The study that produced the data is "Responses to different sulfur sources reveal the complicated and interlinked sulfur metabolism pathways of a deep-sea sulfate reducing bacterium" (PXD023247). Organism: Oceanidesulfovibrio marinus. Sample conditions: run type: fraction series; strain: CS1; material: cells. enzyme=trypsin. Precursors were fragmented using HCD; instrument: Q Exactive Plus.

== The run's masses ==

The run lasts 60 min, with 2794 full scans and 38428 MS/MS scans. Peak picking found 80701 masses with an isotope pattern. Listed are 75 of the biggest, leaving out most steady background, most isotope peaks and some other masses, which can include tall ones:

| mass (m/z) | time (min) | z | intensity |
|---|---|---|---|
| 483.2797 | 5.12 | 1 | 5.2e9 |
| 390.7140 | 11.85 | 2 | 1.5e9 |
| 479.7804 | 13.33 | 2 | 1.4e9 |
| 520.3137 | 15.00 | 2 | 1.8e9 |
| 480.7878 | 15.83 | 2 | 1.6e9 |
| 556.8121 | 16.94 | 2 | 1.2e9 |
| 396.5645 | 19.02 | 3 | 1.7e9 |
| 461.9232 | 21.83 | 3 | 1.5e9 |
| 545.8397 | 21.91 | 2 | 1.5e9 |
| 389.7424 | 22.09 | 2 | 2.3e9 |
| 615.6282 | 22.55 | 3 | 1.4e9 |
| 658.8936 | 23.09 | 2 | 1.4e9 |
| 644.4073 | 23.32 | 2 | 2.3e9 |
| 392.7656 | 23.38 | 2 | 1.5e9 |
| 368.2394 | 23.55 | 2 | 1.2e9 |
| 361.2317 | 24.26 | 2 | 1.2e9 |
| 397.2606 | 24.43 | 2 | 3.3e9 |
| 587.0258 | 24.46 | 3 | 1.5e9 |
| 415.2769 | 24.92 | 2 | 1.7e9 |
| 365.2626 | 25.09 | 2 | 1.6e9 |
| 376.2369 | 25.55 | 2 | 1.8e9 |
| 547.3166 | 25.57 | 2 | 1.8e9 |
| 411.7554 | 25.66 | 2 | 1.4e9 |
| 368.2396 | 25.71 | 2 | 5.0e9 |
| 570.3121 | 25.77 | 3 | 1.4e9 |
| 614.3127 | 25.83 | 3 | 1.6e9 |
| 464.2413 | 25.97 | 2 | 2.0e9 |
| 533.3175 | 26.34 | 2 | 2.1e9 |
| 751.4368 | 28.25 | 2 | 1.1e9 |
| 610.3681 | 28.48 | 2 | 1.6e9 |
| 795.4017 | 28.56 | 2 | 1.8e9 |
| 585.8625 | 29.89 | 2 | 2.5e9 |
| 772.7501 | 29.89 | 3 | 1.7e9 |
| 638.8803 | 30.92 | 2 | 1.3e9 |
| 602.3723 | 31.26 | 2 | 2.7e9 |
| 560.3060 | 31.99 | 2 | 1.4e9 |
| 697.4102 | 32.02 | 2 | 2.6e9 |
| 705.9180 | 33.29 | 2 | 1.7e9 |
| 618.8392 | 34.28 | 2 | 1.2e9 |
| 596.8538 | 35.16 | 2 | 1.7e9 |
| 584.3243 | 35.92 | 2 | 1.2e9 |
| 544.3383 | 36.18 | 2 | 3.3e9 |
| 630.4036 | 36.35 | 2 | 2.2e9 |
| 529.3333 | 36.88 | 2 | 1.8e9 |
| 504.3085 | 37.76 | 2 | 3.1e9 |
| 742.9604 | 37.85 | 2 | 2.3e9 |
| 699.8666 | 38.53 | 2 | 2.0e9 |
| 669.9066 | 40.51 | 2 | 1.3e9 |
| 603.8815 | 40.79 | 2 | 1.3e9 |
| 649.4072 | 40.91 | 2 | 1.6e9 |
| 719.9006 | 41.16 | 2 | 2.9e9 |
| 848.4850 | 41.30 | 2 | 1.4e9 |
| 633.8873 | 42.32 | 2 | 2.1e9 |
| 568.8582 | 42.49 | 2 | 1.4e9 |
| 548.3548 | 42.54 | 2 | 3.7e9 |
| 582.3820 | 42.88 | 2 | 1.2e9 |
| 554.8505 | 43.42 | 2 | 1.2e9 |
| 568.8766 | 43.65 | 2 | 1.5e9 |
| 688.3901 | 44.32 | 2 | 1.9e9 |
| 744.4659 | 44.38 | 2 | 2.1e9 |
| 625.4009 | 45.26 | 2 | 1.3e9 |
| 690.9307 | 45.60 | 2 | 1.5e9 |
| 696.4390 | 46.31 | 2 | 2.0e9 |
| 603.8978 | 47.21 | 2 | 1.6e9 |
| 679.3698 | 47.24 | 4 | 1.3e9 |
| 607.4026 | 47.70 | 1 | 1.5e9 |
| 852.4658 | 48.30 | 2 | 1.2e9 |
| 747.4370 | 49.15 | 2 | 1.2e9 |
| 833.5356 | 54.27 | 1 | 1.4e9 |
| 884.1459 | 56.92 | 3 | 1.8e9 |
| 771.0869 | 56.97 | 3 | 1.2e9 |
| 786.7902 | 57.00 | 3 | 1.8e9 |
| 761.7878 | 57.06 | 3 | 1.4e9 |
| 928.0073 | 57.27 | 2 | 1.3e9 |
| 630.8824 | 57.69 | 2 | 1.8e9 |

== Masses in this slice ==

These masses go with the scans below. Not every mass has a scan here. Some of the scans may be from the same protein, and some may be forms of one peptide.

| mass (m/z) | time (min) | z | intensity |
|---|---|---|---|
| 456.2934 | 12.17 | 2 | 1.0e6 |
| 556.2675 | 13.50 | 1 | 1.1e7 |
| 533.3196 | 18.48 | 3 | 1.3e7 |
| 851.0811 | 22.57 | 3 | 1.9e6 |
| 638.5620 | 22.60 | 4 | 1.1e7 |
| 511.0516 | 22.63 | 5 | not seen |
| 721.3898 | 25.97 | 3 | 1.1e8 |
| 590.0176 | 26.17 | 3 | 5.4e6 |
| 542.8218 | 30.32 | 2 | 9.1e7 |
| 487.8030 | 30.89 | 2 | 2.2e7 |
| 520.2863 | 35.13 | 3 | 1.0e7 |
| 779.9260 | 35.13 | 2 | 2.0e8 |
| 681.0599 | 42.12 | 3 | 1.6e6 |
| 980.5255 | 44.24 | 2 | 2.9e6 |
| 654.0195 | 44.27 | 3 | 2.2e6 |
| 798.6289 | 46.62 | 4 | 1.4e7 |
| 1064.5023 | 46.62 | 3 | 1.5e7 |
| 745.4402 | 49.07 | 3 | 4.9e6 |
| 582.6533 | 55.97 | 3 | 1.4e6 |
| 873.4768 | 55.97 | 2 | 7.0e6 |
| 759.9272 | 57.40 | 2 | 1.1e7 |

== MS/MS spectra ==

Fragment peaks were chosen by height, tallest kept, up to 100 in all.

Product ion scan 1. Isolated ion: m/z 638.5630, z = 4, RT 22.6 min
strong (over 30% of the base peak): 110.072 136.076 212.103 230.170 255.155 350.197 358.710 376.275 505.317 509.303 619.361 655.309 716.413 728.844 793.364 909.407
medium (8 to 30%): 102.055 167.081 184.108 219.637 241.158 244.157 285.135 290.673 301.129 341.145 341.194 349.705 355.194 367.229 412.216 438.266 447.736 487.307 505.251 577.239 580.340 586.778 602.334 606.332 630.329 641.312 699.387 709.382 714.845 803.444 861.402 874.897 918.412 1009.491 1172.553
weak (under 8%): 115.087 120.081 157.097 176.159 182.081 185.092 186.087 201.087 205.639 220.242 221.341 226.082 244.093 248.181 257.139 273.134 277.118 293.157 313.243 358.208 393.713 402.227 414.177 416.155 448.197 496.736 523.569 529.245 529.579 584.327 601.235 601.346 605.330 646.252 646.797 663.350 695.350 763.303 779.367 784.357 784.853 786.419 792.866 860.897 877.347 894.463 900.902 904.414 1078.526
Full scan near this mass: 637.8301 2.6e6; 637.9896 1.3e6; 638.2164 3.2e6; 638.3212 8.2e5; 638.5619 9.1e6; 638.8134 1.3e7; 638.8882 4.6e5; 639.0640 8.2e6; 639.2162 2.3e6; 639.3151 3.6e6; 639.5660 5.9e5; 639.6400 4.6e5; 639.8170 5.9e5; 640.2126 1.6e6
Matched peaks: 376.275 [y1 +K(+229.16)], 505.317 [y2 +E], 619.361 [y3 +N], 716.413 [y4 +P], 358.710 [y4^2+], 803.444 [y5 +S], 402.227 [y5^2+], 367.229 [b1 +(+229.16)-H], 438.266 [b2 +A], 219.637 [b2^2+], 509.303 [b3 +A], 255.155 [b3^2+], 580.340 [b4 +A], 290.673 [b4^2+], 709.382 [b5 +E], 355.194 [b5^2+], 412.216 [b6^2+ +N], 894.463 [b7 +A], 447.736 [b7^2+], 1009.491 [b8 +D], 505.251 [b8^2+], 1172.553 [b9 +Y], 586.778 [b9^2+], 655.309 [b10^2+ +H], 728.844 [b11^2+ +F], 793.364 [b12^2+ +E], 529.245 [b12^3+], 874.897 [b13^2+ +Y], 918.412 [b14^2+ +S], 487.307 [y2-18], 244.157 [y2-18^2+], 601.346 [y3-18], 602.334 [y3-17], 699.387 [y4-17], 349.705 [y4-18^2+], 350.197 [y4-17^2+], 786.419 [y5-17], 393.713 [y5-17^2+], 1078.526 [y7-17], 496.736 [b8-17^2+], 646.797 [b10-17^2+], 784.357 [b12-18^2+], 784.853 [b12-17^2+], 909.407 [b14-18^2+], 157.097 [int. SP-28], 167.081 [int. SP-18], 184.108 [int. PN-28], 185.092 [int. SP], 186.087 [int. NA], 201.087 [int. AE], 212.103 [int. PN], 226.082 [int. EN-18], 244.093 [int. EN], 257.139 [int. HF-28], 273.134 [int. YH-28], 277.118 [int. FE], 285.135 [int. HF], 301.129 [int. YH], 341.145 [int. PNE], 414.177 [int. HFE], 416.155 [int. DYH], 448.197 [int. YHF], 577.239 [int. YHFE], 102.055 [imm. E], 110.072 [imm. H], 120.081 [imm. F], 136.076 [imm. Y], 230.170 [whole tag], 529.579 [b12^3+ 13C]
Shortlist:
1. (+229.16)-HAAAENADYHFEYSPNEK(+229.16), probability 99%
Source protein: Indolepyruvate oxidoreductase subunit IorA (iorA, A0ABX6NCR0)

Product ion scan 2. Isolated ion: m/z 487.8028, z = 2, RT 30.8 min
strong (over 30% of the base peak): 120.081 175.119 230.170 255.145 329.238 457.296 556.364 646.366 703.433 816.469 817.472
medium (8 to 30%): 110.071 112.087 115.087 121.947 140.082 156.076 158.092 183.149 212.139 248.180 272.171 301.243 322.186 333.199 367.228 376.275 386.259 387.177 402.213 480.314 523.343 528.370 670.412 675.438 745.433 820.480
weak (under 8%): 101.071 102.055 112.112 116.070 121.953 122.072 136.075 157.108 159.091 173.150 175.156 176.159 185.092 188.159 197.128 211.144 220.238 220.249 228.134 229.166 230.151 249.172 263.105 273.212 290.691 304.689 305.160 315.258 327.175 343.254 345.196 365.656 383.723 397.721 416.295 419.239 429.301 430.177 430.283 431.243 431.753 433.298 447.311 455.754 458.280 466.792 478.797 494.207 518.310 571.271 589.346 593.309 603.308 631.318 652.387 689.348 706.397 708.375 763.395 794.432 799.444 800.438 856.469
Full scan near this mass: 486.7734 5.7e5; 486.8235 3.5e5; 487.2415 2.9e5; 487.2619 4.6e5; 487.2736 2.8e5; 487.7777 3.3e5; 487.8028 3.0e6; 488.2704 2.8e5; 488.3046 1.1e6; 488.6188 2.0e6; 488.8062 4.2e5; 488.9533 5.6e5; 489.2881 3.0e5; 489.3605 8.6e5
Matched peaks: 175.119 [y1 +R], 272.171 [y2 +P], 419.239 [y3 +F], 518.310 [y4 +V], 589.346 [y5 +A], 646.366 [y6 +G], 329.238 [b1 +(+229.16)-V], 386.259 [b2 +G], 457.296 [b3 +A], 556.364 [b4 +V], 703.433 [b5 +F], 157.108 [y1-18], 158.092 [y1-17], 255.145 [y2-17], 402.213 [y3-17], 301.243 [a1], 429.301 [a3], 528.370 [a4], 675.438 [a5], 478.797 [precursor-18^2+], 228.134 [int. GAV], 112.087 [imm. R-17], 120.081 [imm. F], 230.170 [whole tag]
Shortlist:
1. (+229.16)-VGAVFPR, probability 99%
Source protein: Glycoside hydrolase (E8L03_06920, A0ABX6NDJ2)

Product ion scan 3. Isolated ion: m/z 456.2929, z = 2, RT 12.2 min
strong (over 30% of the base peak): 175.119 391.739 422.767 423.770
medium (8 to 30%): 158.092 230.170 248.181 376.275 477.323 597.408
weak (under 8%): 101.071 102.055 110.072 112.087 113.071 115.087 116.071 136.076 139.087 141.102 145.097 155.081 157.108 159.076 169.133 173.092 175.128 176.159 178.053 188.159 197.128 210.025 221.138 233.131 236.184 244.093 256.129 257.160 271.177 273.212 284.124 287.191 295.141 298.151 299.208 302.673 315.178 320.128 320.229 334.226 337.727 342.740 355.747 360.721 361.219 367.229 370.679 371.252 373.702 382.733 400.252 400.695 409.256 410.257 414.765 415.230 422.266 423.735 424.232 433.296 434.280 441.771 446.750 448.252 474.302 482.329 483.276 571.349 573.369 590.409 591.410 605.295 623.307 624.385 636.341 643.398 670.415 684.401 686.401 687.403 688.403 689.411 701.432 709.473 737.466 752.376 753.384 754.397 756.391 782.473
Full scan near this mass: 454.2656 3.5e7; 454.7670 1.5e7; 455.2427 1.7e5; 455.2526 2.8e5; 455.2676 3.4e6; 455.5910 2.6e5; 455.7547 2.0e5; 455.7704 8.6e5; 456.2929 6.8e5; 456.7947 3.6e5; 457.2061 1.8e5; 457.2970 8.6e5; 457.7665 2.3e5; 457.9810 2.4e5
Matched peaks: none
Shortlist: unidentified

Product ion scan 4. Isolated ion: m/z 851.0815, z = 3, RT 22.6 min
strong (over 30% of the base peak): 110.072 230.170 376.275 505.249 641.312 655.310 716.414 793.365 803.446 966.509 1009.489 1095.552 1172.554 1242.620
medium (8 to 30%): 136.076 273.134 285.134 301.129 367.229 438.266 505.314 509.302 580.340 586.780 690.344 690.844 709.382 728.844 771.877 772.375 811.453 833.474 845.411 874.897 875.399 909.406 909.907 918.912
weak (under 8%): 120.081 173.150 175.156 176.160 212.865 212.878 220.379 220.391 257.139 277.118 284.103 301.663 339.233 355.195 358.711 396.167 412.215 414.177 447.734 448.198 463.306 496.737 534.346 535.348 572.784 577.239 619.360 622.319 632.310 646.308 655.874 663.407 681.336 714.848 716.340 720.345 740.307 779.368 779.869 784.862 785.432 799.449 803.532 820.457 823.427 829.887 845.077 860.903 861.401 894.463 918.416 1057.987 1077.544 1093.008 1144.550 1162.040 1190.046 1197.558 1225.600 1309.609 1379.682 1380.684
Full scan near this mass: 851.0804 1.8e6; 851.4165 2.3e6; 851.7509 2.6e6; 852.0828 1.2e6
Same neutral mass as scan 1, at another charge and at about the same time. Recurring here: that scan's b13^2+, b14^2+, y1, y2, y3, y4, y4^2+ and y5.
Matched peaks: 376.275 [y1 +K(+229.16)], 505.314 [y2 +E], 619.360 [y3 +N], 716.414 [y4 +P], 358.711 [y4^2+], 803.446 [y5 +S], 966.509 [y6 +Y], 1095.552 [y7 +E], 1242.620 [y8 +F], 1379.682 [y9 +H], 690.344 [y9^2+], 771.877 [y10^2+ +Y], 1093.008 [y17^2+], 367.229 [b1 +(+229.16)-H], 438.266 [b2 +A], 509.302 [b3 +A], 580.340 [b4 +A], 709.382 [b5 +E], 355.195 [b5^2+], 823.427 [b6 +N], 412.215 [b6^2+], 894.463 [b7 +A], 447.734 [b7^2+], 1009.489 [b8 +D], 505.249 [b8^2+], 1172.554 [b9 +Y], 586.780 [b9^2+], 1309.609 [b10 +H], 655.310 [b10^2+], 728.844 [b11^2+ +F], 793.365 [b12^2+ +E], 874.897 [b13^2+ +Y], 918.416 [b14^2+ +S], 785.432 [y5-18], 1077.544 [y7-18], 1225.600 [y8-17], 681.336 [y9-18^2+], 496.737 [b8-17^2+], 646.308 [b10-18^2+], 909.406 [b14-18^2+], 909.907 [b14-17^2+], 339.233 [a1], 845.077 [precursor-18^3+], 845.411 [precursor-17^3+], 257.139 [int. HF-28], 273.134 [int. YH-28], 277.118 [int. FE], 285.134 [int. HF], 301.129 [int. YH], 396.167 [int. HFE-18], 414.177 [int. HFE], 448.198 [int. YHF], 577.239 [int. YHFE], 110.072 [imm. H], 120.081 [imm. F], 136.076 [imm. Y], 230.170 [whole tag], 690.844 [y9^2+ 13C], 772.375 [y10^2+ 13C], 875.399 [b13^2+ 13C], 1380.684 [y9 13C]
Shortlist:
1. (+229.16)-HAAAENADYHFEYSPNEK(+229.16), probability 99%
Source protein: Indolepyruvate oxidoreductase subunit IorA (iorA, A0ABX6NCR0)

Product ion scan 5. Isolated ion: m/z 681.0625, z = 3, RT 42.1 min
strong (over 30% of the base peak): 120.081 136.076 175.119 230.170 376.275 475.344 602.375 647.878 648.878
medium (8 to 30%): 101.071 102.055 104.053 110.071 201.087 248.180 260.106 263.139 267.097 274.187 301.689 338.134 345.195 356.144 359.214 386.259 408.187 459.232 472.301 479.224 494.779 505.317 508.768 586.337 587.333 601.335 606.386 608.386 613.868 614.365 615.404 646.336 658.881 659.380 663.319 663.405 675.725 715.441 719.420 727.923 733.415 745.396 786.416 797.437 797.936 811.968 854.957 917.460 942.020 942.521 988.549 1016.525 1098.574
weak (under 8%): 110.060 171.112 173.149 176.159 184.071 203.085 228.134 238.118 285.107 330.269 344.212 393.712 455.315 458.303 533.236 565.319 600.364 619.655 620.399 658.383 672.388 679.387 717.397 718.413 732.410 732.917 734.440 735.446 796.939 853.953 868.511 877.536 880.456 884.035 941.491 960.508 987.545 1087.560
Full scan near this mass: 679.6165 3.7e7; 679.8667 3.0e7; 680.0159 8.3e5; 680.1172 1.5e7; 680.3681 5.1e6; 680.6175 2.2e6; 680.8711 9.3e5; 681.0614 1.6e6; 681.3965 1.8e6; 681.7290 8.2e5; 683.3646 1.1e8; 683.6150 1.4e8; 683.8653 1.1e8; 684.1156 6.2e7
Matched peaks: 175.119 [y1 +R], 587.333 [y5], 1098.574 [y9], 344.212 [b1 +(+229.16)-N], 586.337 [b3 +LE], 472.301 [b4^2+ +K(+229.16)], 613.868 [b6^2+ +PW], 663.405 [b7^2+ +V], 727.923 [b8^2+ +E], 811.968 [b10^2+ +PA], 868.511 [b11^2+ +I], 797.437 [y7-18], 102.055 [imm. E], 104.053 [imm. M], 230.170 [whole tag], 614.365 [b6^2+ 13C]
Shortlist:
1. (+229.16)-NLEK(+229.16)PWVEPAIMR, probability 99%
Source protein: Sulfite exporter TauE/SafE family protein (E8L03_15990, A0ABX6NI71)

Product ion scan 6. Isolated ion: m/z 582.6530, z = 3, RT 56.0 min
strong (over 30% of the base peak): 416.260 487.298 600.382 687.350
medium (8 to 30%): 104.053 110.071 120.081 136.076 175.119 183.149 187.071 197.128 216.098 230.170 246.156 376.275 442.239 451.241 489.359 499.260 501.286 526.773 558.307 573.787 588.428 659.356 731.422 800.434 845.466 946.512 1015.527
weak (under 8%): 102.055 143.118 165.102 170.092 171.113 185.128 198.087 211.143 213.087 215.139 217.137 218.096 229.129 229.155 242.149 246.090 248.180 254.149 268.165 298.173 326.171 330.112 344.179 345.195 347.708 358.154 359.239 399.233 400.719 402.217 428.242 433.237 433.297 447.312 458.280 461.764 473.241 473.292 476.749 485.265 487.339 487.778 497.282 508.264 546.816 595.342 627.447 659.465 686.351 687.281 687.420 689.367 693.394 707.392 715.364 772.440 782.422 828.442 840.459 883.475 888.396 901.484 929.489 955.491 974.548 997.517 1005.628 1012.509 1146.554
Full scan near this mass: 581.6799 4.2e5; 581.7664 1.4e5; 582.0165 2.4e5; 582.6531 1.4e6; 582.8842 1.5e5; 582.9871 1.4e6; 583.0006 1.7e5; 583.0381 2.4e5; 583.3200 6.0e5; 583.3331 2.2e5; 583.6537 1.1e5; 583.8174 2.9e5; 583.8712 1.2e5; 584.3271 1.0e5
Matched peaks: 175.119 [y1 +R], 246.156 [y2 +A], 359.239 [y3 +L], 416.260 [y4 +G], 487.298 [y5 +A], 600.382 [y6 +I], 731.422 [y7 +M], 845.466 [y8 +N], 946.512 [y9 +T], 345.195 [b1 +(+229.16)-D], 402.217 [b2 +G], 501.286 [b3 +V], 558.307 [b4 +G], 687.350 [b5 +E], 800.434 [b6 +L], 901.484 [b7 +T], 1015.527 [b8 +N], 1146.554 [b9 +M], 229.129 [y2-17], 399.233 [y4-17], 828.442 [y8-17], 929.489 [y9-17], 782.422 [b6-18], 883.475 [b7-18], 997.517 [b8-18], 473.292 [a3], 659.356 [a5], 772.440 [a6], 143.118 [int. GL-28], 171.113 [int. GL], 185.128 [int. IA], 187.071 [int. GE], 197.128 [int. LT-18], 198.087 [int. TN-18], 215.139 [int. LT], 216.098 [int. TN], 218.096 [int. NM-28], 242.149 [int. IAG], 246.090 [int. NM], 326.171 [int. ELT-18], 344.179 [int. ELT], 102.055 [imm. E], 104.053 [imm. M], 230.170 [whole tag]
Shortlist:
1. (+229.16)-DGVGELTNMIAGLAR, probability 99%
Source protein: Chemotaxis protein CheX (DQK91_02295, A0A6P1ZLX0)

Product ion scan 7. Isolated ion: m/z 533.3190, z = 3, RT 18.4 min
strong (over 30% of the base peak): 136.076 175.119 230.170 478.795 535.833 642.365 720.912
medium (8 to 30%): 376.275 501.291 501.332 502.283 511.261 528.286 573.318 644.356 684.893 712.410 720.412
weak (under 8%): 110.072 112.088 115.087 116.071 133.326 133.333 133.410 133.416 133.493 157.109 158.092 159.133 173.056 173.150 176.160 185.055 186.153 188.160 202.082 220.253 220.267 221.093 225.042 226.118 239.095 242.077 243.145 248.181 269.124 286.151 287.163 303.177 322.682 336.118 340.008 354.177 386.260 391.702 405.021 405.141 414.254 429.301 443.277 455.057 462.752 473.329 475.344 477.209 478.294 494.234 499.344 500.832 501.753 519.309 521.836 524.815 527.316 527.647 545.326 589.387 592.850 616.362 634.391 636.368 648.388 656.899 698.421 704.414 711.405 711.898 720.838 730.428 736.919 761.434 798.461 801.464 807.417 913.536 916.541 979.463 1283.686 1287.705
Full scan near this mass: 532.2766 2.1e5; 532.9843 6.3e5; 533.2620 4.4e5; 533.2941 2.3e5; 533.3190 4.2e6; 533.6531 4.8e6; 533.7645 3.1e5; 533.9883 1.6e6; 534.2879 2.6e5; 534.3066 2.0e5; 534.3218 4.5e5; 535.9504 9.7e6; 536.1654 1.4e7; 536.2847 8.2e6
Matched peaks: 175.119 [y1 +R], 303.177 [y2 +Q], 528.286 [y4 +PQ], 443.277 [y5^2+ +K(+229.16)], 478.795 [y6^2+ +A], 592.850 [y8^2+ +LD], 636.368 [y9^2+ +S], 414.254 [b2 +(+229.16)-PS], 642.365 [b4 +LD], 535.833 [b6^2+ +AK(+229.16)], 648.388 [b8^2+ +PQ], 157.109 [y1-18], 158.092 [y1-17], 286.151 [y2-17], 511.261 [y4-17], 386.260 [a2], 499.344 [a3], 527.316 [precursor-18^3+], 527.647 [precursor-17^3+], 354.177 [int. PQQ], 112.088 [imm. R-17], 230.170 [whole tag]
Shortlist:
1. (+229.16)-PSLDAK(+229.16)PQQR, probability 99%
Source protein: Chemotaxis protein CheX (DQK91_02295, A0A6P1ZLX0)

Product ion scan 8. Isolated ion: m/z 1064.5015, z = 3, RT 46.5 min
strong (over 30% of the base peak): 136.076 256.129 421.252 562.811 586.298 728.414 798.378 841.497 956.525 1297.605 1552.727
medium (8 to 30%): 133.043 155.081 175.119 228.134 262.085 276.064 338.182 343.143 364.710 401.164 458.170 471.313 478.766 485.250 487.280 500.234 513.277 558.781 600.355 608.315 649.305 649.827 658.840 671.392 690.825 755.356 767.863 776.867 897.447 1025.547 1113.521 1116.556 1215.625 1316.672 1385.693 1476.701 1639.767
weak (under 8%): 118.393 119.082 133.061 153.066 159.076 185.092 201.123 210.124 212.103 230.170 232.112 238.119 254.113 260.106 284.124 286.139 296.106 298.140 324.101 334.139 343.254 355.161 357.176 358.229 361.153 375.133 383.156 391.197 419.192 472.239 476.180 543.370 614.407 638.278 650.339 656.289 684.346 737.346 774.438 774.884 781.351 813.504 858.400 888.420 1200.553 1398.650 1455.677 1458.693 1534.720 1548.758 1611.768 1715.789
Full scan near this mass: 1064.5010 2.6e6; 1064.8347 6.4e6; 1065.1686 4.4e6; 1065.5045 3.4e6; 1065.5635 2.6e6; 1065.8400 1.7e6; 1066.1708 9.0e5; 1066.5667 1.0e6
Matched peaks: 175.119 [y1 +R], 338.182 [y2 +Y], 485.250 [y3 +F], 586.298 [y4 +T], 798.378 [y6 +PD], 897.447 [y7 +V], 1113.521 [y9 +SE], 1200.553 [y10 +S], 1297.605 [y11 +P], 649.305 [y11^2+], 1398.650 [y12 +T], 1455.677 [y13 +G], 1552.727 [y14 +P], 776.867 [y14^2+], 1715.789 [y15 +Y], 858.400 [y15^2+], 358.229 [b2 +(+229.16)-GA], 471.313 [b3 +I], 600.355 [b4 +E], 671.392 [b5 +A], 728.414 [b6 +G], 841.497 [b7 +I], 956.525 [b8 +D], 1116.556 [b9 +C(+57.02)], 1215.625 [b10 +V], 1316.672 [b11 +T], 1476.701 [b12 +C(+57.02)], 1639.767 [b13 +Y], 781.351 [y6-17], 690.825 [y12-18^2+], 1534.720 [y14-18], 767.863 [y14-18^2+], 1458.693 [b12-18], 813.504 [a7], 1611.768 [a13], 155.081 [int. PG], 159.076 [int. GT], 185.092 [int. PS], 201.123 [int. VT], 232.112 [int. C(+57.02)V-28], 238.119 [int. PGT-18], 256.129 [int. PGT], 260.106 [int. C(+57.02)V], 262.085 [int. TC(+57.02)], 276.064 [int. DC(+57.02)], 286.139 [int. GID], 296.106 [int. C(+57.02)Y-28], 324.101 [int. C(+57.02)Y], 343.143 [int. C(+57.02)VT-18], 357.176 [int. AGID], 361.153 [int. C(+57.02)VT], 375.133 [int. DC(+57.02)V], 401.164 [int. PSSE], 419.192 [int. YPGT], 476.180 [int. DC(+57.02)VT], 500.234 [int. PSSEV], 133.043 [imm. C(cam)], 136.076 [imm. Y], 230.170 [whole tag]
Shortlist:
1. (+229.16)-GAIEAGIDC(+57.02)VTC(+57.02)YPGTPSSEVPDTFYR, probability 99%
Source protein: Indolepyruvate oxidoreductase subunit IorA (iorA, A0ABX6NCR0)

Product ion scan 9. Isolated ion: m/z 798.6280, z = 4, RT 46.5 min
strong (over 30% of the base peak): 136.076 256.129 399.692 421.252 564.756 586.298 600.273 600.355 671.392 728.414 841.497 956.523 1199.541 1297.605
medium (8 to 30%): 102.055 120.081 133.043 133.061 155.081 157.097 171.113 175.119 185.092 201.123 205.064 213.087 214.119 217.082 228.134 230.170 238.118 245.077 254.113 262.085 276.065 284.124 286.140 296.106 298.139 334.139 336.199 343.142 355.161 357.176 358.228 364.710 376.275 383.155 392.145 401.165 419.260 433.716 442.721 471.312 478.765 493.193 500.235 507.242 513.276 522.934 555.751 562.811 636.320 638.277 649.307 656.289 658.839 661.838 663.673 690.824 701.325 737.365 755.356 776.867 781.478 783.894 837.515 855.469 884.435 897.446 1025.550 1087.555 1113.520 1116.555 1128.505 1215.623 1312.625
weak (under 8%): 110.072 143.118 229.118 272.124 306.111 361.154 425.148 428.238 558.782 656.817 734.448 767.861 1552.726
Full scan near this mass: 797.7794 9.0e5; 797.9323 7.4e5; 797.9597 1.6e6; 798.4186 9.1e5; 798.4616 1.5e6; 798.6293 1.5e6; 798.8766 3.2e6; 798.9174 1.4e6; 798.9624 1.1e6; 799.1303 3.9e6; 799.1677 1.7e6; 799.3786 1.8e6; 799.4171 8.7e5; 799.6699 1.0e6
The same neutral mass as scan 8, at another charge and at about the same time. The peaks in common include scan 8's y1, y4, y7, y9, y11, y11^2+, y14 and y14^2+.
Matched peaks: 175.119 [y1 +R], 586.298 [y4 +TFY], 701.325 [y5 +D], 399.692 [y6^2+ +P], 897.446 [y7 +V], 1113.520 [y9 +SE], 1297.605 [y11 +PS], 649.307 [y11^2+], 1552.726 [y14 +PGT], 776.867 [y14^2+], 358.228 [b2 +(+229.16)-GA], 471.312 [b3 +I], 600.355 [b4 +E], 671.392 [b5 +A], 728.414 [b6 +G], 841.497 [b7 +I], 956.523 [b8 +D], 1116.555 [b9 +C(+57.02)], 1215.623 [b10 +V], 690.824 [y12-18^2+], 767.861 [y14-18^2+], 238.118 [int. PGT-18], 254.113 [int. PSS-18], 256.129 [int. PGT], 272.124 [int. PSS], 286.140 [int. GID], 343.142 [int. C(+57.02)VT-18], 357.176 [int. AGID], 361.154 [int. C(+57.02)VT], 401.165 [int. PSSE], 425.148 [int. TC(+57.02)Y], 500.235 [int. PSSEV], 102.055 [imm. E], 120.081 [imm. F], 133.043 [imm. C(cam)], 136.076 [imm. Y], 230.170 [whole tag]
Shortlist:
1. (+229.16)-GAIEAGIDC(+57.02)VTC(+57.02)YPGTPSSEVPDTFYR, probability 99%
Source protein: Indolepyruvate oxidoreductase subunit IorA (iorA, A0ABX6NCR0)

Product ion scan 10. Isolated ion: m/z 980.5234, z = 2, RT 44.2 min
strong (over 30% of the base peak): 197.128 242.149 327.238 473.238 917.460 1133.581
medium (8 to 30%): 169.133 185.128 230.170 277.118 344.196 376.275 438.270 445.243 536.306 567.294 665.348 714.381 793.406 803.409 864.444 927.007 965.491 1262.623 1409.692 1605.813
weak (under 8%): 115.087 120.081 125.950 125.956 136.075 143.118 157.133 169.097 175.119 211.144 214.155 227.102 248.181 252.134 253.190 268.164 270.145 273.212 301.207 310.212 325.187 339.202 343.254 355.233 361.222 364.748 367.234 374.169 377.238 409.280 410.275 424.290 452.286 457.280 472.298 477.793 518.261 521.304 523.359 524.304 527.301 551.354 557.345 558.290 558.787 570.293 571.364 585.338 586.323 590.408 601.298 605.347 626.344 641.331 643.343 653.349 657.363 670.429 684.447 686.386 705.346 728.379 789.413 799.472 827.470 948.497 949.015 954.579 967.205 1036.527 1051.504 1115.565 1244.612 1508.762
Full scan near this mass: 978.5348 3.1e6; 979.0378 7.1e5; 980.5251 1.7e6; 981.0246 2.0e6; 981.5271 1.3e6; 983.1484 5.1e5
Matched peaks: 376.275 [y1 +K(+229.16)], 536.306 [y2 +C(+57.02)], 665.348 [y3 +E], 793.406 [y4 +Q], 864.444 [y5 +A], 965.491 [y6 +T], 1036.527 [y7 +A], 1133.581 [y8 +P], 567.294 [y8^2+], 1262.623 [y9 +E], 1409.692 [y10 +F], 705.346 [y10^2+], 1508.762 [y11 +V], 1605.813 [y12 +P], 803.409 [y12^2+], 185.128 [b2 +LA], 242.149 [b3 +G], 355.233 [b4 +L], 452.286 [b5 +P], 551.354 [b6 +V], 827.470 [b8 +FE], 1115.565 [y8-18], 558.290 [y8-18^2+], 1244.612 [y9-18], 157.133 [a2], 214.155 [a3], 327.238 [a4], 424.290 [a5], 523.359 [a6], 799.472 [a8], 169.097 [int. PA], 169.133 [int. PV-28], 197.128 [int. PV], 211.144 [int. LP], 227.102 [int. EP], 252.134 [int. PAT-18], 268.164 [int. GLP], 270.145 [int. PAT], 277.118 [int. FE], 310.212 [int. LPV], 339.202 [int. AGLP], 344.196 [int. PVF], 367.234 [int. GLPV], 374.169 [int. FEP], 457.280 [int. LPVF], 473.238 [int. PVFE], 570.293 [int. PVFEP], 641.331 [int. PVFEPA], 120.081 [imm. F], 230.170 [whole tag], 558.787 [y8-18^2+ 13C]
Shortlist:
1. LAGLPVFEPATAQEC(+57.02)K(+229.16), probability 99%
Source protein: Indolepyruvate oxidoreductase subunit IorA (iorA, A0ABX6NCR0)

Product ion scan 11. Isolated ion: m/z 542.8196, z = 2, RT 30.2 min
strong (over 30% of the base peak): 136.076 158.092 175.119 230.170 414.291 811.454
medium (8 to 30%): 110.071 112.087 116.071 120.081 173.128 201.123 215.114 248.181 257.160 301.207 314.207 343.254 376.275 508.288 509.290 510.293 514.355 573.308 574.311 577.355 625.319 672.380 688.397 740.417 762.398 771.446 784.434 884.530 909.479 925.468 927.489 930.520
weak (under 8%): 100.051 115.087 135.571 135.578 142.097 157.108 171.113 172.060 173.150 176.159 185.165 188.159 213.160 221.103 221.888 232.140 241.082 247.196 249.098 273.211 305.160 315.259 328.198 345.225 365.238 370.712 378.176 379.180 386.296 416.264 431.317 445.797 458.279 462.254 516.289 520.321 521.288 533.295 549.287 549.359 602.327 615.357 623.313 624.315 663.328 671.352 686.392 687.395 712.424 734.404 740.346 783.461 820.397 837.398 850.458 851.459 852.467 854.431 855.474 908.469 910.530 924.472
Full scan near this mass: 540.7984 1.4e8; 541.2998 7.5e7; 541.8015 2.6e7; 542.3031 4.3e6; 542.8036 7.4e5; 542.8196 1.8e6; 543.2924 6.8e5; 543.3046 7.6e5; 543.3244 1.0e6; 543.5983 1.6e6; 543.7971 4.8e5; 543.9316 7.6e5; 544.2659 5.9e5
Matched peaks: 175.119 [y1 +R], 345.225 [y3 +AV], 508.288 [y4 +Y], 671.352 [y5 +Y], 784.434 [y6 +L], 301.207 [b1 +(+229.16)-A], 414.291 [b2 +L], 577.355 [b3 +Y], 740.417 [b4 +Y], 811.454 [b5 +A], 910.530 [b6 +V], 157.108 [y1-18], 158.092 [y1-17], 257.160 [y2-17], 328.198 [y3-17], 273.211 [a1], 386.296 [a2], 549.359 [a3], 712.424 [a4], 783.461 [a5], 112.087 [imm. R-17], 136.076 [imm. Y], 230.170 [whole tag]
Shortlist:
1. (+229.16)-ALYYAVR, probability 99%
Source protein: Indolepyruvate oxidoreductase subunit IorA (iorA, A0ABX6NCR0)

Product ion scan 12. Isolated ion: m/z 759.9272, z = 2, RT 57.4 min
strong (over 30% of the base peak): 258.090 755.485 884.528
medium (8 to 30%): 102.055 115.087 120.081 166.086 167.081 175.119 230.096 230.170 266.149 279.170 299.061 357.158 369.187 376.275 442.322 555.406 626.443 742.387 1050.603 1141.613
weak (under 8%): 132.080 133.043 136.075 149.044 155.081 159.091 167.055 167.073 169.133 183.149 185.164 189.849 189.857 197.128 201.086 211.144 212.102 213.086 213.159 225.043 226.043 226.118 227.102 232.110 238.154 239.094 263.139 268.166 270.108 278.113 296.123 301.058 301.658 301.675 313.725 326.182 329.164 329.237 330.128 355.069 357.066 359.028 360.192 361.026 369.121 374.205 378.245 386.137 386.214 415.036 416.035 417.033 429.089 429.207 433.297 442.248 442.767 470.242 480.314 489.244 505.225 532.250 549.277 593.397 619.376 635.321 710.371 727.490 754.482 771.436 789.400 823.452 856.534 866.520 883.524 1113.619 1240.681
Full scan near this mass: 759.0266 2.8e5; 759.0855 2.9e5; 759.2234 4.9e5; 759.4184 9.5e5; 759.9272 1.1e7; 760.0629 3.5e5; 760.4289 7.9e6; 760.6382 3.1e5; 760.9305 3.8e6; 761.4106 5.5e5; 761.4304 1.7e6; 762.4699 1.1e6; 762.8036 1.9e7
Matched peaks: 166.086 [y1 +F], 279.170 [y2 +L], 635.321 [y5 +PC(+57.02)V], 329.237 [b1 +(+229.16)-V], 442.322 [b2 +L], 555.406 [b3 +I], 626.443 [b4 +A], 755.485 [b5 +E], 884.528 [b6 +E], 1141.613 [b8 +PC(+57.02)], 1240.681 [b9 +V], 866.520 [b6-18], 727.490 [a5], 856.534 [a6], 1113.619 [a8], 330.128 [int. AEE], 357.158 [int. PC(+57.02)V], 470.242 [int. PC(+57.02)VL], 102.055 [imm. E], 120.081 [imm. F], 133.043 [imm. C(cam)], 230.170 [whole tag]
Shortlist:
1. (+229.16)-VLIAEEPC(+57.02)VLF, probability 99%
Source protein: Indolepyruvate oxidoreductase subunit IorA (iorA, A0ABX6NCR0)

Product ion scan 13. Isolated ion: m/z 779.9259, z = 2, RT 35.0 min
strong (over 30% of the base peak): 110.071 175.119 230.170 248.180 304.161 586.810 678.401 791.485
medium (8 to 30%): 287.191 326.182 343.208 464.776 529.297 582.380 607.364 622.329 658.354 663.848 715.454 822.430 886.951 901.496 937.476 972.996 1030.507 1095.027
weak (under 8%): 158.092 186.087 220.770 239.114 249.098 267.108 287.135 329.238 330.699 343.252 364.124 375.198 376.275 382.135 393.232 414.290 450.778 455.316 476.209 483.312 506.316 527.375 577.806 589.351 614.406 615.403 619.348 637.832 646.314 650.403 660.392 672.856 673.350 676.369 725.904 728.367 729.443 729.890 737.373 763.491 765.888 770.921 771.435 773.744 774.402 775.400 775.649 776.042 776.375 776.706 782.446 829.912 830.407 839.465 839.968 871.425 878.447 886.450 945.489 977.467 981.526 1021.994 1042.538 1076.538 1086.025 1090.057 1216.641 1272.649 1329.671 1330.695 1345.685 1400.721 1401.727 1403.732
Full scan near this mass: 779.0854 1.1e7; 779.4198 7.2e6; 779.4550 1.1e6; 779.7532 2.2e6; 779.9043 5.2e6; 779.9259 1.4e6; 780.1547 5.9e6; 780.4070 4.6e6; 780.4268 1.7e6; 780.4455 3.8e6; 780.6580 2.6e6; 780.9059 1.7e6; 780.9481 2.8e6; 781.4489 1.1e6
Matched peaks: 175.119 [y1 +R], 343.208 [y3 +PA], 658.354 [y6 +VSE], 977.467 [y9 +FGD], 1076.538 [y10 +V], 1272.649 [y12 +PV], 287.191 [b1 +(+229.16)-G], 483.312 [b3 +PV], 582.380 [b4 +V], 729.443 [b5 +F], 901.496 [b7 +GD], 1216.641 [b10 +VSE], 158.092 [y1-17], 326.182 [y3-17], 455.316 [a3], 770.921 [precursor-18^2+], 230.170 [whole tag]
Shortlist:
1. (+229.16)-GPVVFGDVSEPAR, probability 99%
Source protein: Indolepyruvate oxidoreductase subunit IorA (iorA, A0ABX6NCR0)

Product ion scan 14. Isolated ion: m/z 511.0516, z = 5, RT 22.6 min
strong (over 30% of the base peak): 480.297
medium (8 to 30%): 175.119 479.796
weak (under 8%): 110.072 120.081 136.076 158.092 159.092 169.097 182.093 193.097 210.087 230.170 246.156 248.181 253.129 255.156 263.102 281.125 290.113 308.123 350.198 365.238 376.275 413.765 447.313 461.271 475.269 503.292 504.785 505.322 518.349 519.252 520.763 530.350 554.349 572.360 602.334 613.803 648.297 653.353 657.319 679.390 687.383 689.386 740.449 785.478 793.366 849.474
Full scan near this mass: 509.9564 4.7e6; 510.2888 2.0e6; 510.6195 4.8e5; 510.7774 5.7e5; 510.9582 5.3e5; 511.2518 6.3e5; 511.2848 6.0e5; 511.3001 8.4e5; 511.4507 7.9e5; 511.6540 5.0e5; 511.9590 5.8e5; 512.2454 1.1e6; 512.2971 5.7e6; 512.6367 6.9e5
The same neutral mass as scan 4, at another charge and at about the same time. The peaks in common include scan 4's b12^2+, y1 and y2.
Matched peaks: 376.275 [y1 +K(+229.16)], 505.322 [y2 +E], 255.156 [b3^2+ +(+229.16)-HAA], 793.366 [b12^2+], 602.334 [y3-17], 350.198 [y4-17^2+], 110.072 [imm. H], 120.081 [imm. F], 136.076 [imm. Y], 230.170 [whole tag]
Shortlist:
1. (+229.16)-HAAAENADYHFEYSPNEK(+229.16), probability 60%
Source protein: Indolepyruvate oxidoreductase subunit IorA (iorA, A0ABX6NCR0), if the peptide is right

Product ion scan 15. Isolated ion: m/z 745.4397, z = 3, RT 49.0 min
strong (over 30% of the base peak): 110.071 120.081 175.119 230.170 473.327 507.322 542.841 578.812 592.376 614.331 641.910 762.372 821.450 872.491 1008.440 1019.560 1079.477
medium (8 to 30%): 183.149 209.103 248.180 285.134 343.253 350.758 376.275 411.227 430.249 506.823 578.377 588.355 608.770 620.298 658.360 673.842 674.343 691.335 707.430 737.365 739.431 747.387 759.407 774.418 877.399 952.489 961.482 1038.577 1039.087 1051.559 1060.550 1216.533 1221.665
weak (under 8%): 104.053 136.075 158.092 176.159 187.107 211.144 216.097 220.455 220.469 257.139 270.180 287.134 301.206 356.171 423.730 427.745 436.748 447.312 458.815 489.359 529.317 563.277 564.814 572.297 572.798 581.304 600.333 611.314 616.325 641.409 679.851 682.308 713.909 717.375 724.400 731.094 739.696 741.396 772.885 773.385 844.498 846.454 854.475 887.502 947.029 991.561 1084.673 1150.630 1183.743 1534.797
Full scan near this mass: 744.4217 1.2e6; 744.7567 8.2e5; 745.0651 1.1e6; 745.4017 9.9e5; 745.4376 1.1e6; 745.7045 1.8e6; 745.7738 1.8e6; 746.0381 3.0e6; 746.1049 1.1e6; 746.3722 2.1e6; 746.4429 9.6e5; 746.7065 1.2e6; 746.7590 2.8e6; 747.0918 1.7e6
Matched peaks: 175.119 [y1 +R], 611.314 [y5], 724.400 [y6 +L], 821.450 [y7 +P], 411.227 [y7^2+], 952.489 [y8 +M], 1051.559 [y9 +V], 1150.630 [y10 +V], 1221.665 [y11 +A], 1534.797 [y14 +PTD], 343.253 [b1 +(+229.16)-L], 350.758 [b2^2+ +K(+229.16)], 507.322 [b5^2+ +PTD], 1084.673 [b6 +A], 542.841 [b6^2+], 1183.743 [b7 +V], 592.376 [b7^2+], 641.910 [b8^2+ +V], 707.430 [b9^2+ +M], 158.092 [y1-17], 739.431 [precursor-18^3+], 270.180 [int. AVV], 104.053 [imm. M], 120.081 [imm. F], 230.170 [whole tag]
Shortlist:
1. (+229.16)-LK(+229.16)PTDAVVMPLTFTSR, probability 99%
Source protein: Glycoside hydrolase (E8L03_06920, A0ABX6NDJ2)
Another precursor seems to contribute: (+229.16)-AELDTIFHAMDAAGTASER/3 at m/z 745.70, with 430.249 [b2], 563.277 [y5], 620.298 [y6], 658.360 [b4], 691.335 [y7], 759.407 [b5], 762.372 [y8], 872.491 [b6], 877.399 [y9], 1008.440 [y10], 1019.560 [b7], 1079.477 [y11], 1216.533 [y12]

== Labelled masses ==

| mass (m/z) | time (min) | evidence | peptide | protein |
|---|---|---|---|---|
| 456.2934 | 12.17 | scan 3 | no label | - |
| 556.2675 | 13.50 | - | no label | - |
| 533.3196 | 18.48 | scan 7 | (+229.16)-PSLDAK(+229.16)PQQR | Chemotaxis protein CheX (A0A6P1ZLX0) |
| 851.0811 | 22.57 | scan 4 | (+229.16)-HAAAENADYHFEYSPNEK(+229.16) | iorA |
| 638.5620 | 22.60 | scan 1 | (+229.16)-HAAAENADYHFEYSPNEK(+229.16) | iorA |
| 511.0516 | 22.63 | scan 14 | (+229.16)-HAAAENADYHFEYSPNEK(+229.16) (uncertain) | iorA, if the peptide is right |
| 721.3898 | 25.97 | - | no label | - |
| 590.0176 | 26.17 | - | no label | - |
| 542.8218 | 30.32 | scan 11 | (+229.16)-ALYYAVR | iorA |
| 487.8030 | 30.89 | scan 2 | (+229.16)-VGAVFPR | Glycoside hydrolase (A0ABX6NDJ2) |
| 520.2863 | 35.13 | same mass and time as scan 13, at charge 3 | (+229.16)-GPVVFGDVSEPAR | iorA |
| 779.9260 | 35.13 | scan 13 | (+229.16)-GPVVFGDVSEPAR | iorA |
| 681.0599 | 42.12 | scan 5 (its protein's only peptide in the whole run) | (+229.16)-NLEK(+229.16)PWVEPAIMR | Sulfite exporter TauE/SafE family protein (A0ABX6NI71) (rests on one peptide) |
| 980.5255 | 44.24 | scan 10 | LAGLPVFEPATAQEC(+57.02)K(+229.16) | iorA |
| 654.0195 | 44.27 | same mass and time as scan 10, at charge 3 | LAGLPVFEPATAQEC(+57.02)K(+229.16) | iorA |
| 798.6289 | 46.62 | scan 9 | (+229.16)-GAIEAGIDC(+57.02)VTC(+57.02)YPGTPSSEVPDTFYR | iorA |
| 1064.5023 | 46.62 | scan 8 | (+229.16)-GAIEAGIDC(+57.02)VTC(+57.02)YPGTPSSEVPDTFYR | iorA |
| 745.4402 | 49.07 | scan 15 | (+229.16)-LK(+229.16)PTDAVVMPLTFTSR | Glycoside hydrolase (A0ABX6NDJ2) |
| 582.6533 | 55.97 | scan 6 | (+229.16)-DGVGELTNMIAGLAR | Chemotaxis protein CheX (A0A6P1ZLX0) |
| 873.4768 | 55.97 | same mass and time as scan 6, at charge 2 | (+229.16)-DGVGELTNMIAGLAR | Chemotaxis protein CheX (A0A6P1ZLX0) |
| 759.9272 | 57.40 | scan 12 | (+229.16)-VLIAEEPC(+57.02)VLF | iorA |

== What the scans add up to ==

- Scans 1, 4, 8, 9, 10, 11, 12 and 13: 6 peptides of Indolepyruvate oxidoreductase subunit IorA (iorA, A0ABX6NCR0). These scans cover residues 25-51, 54-71, 140-155, 185-197, 400-406 and 557-567 of its 640 residues. Scan 14 may belong here too.
- Scans 2 and 15: 2 peptides of Glycoside hydrolase (E8L03_06920, A0ABX6NDJ2). These scans cover residues 255-261 and 293-308 of its 480 residues.
- Scans 6 and 7: 2 peptides of Chemotaxis protein CheX (DQK91_02295, A0A6P1ZLX0). These scans cover residues 2-11 and 101-115 of its 169 residues.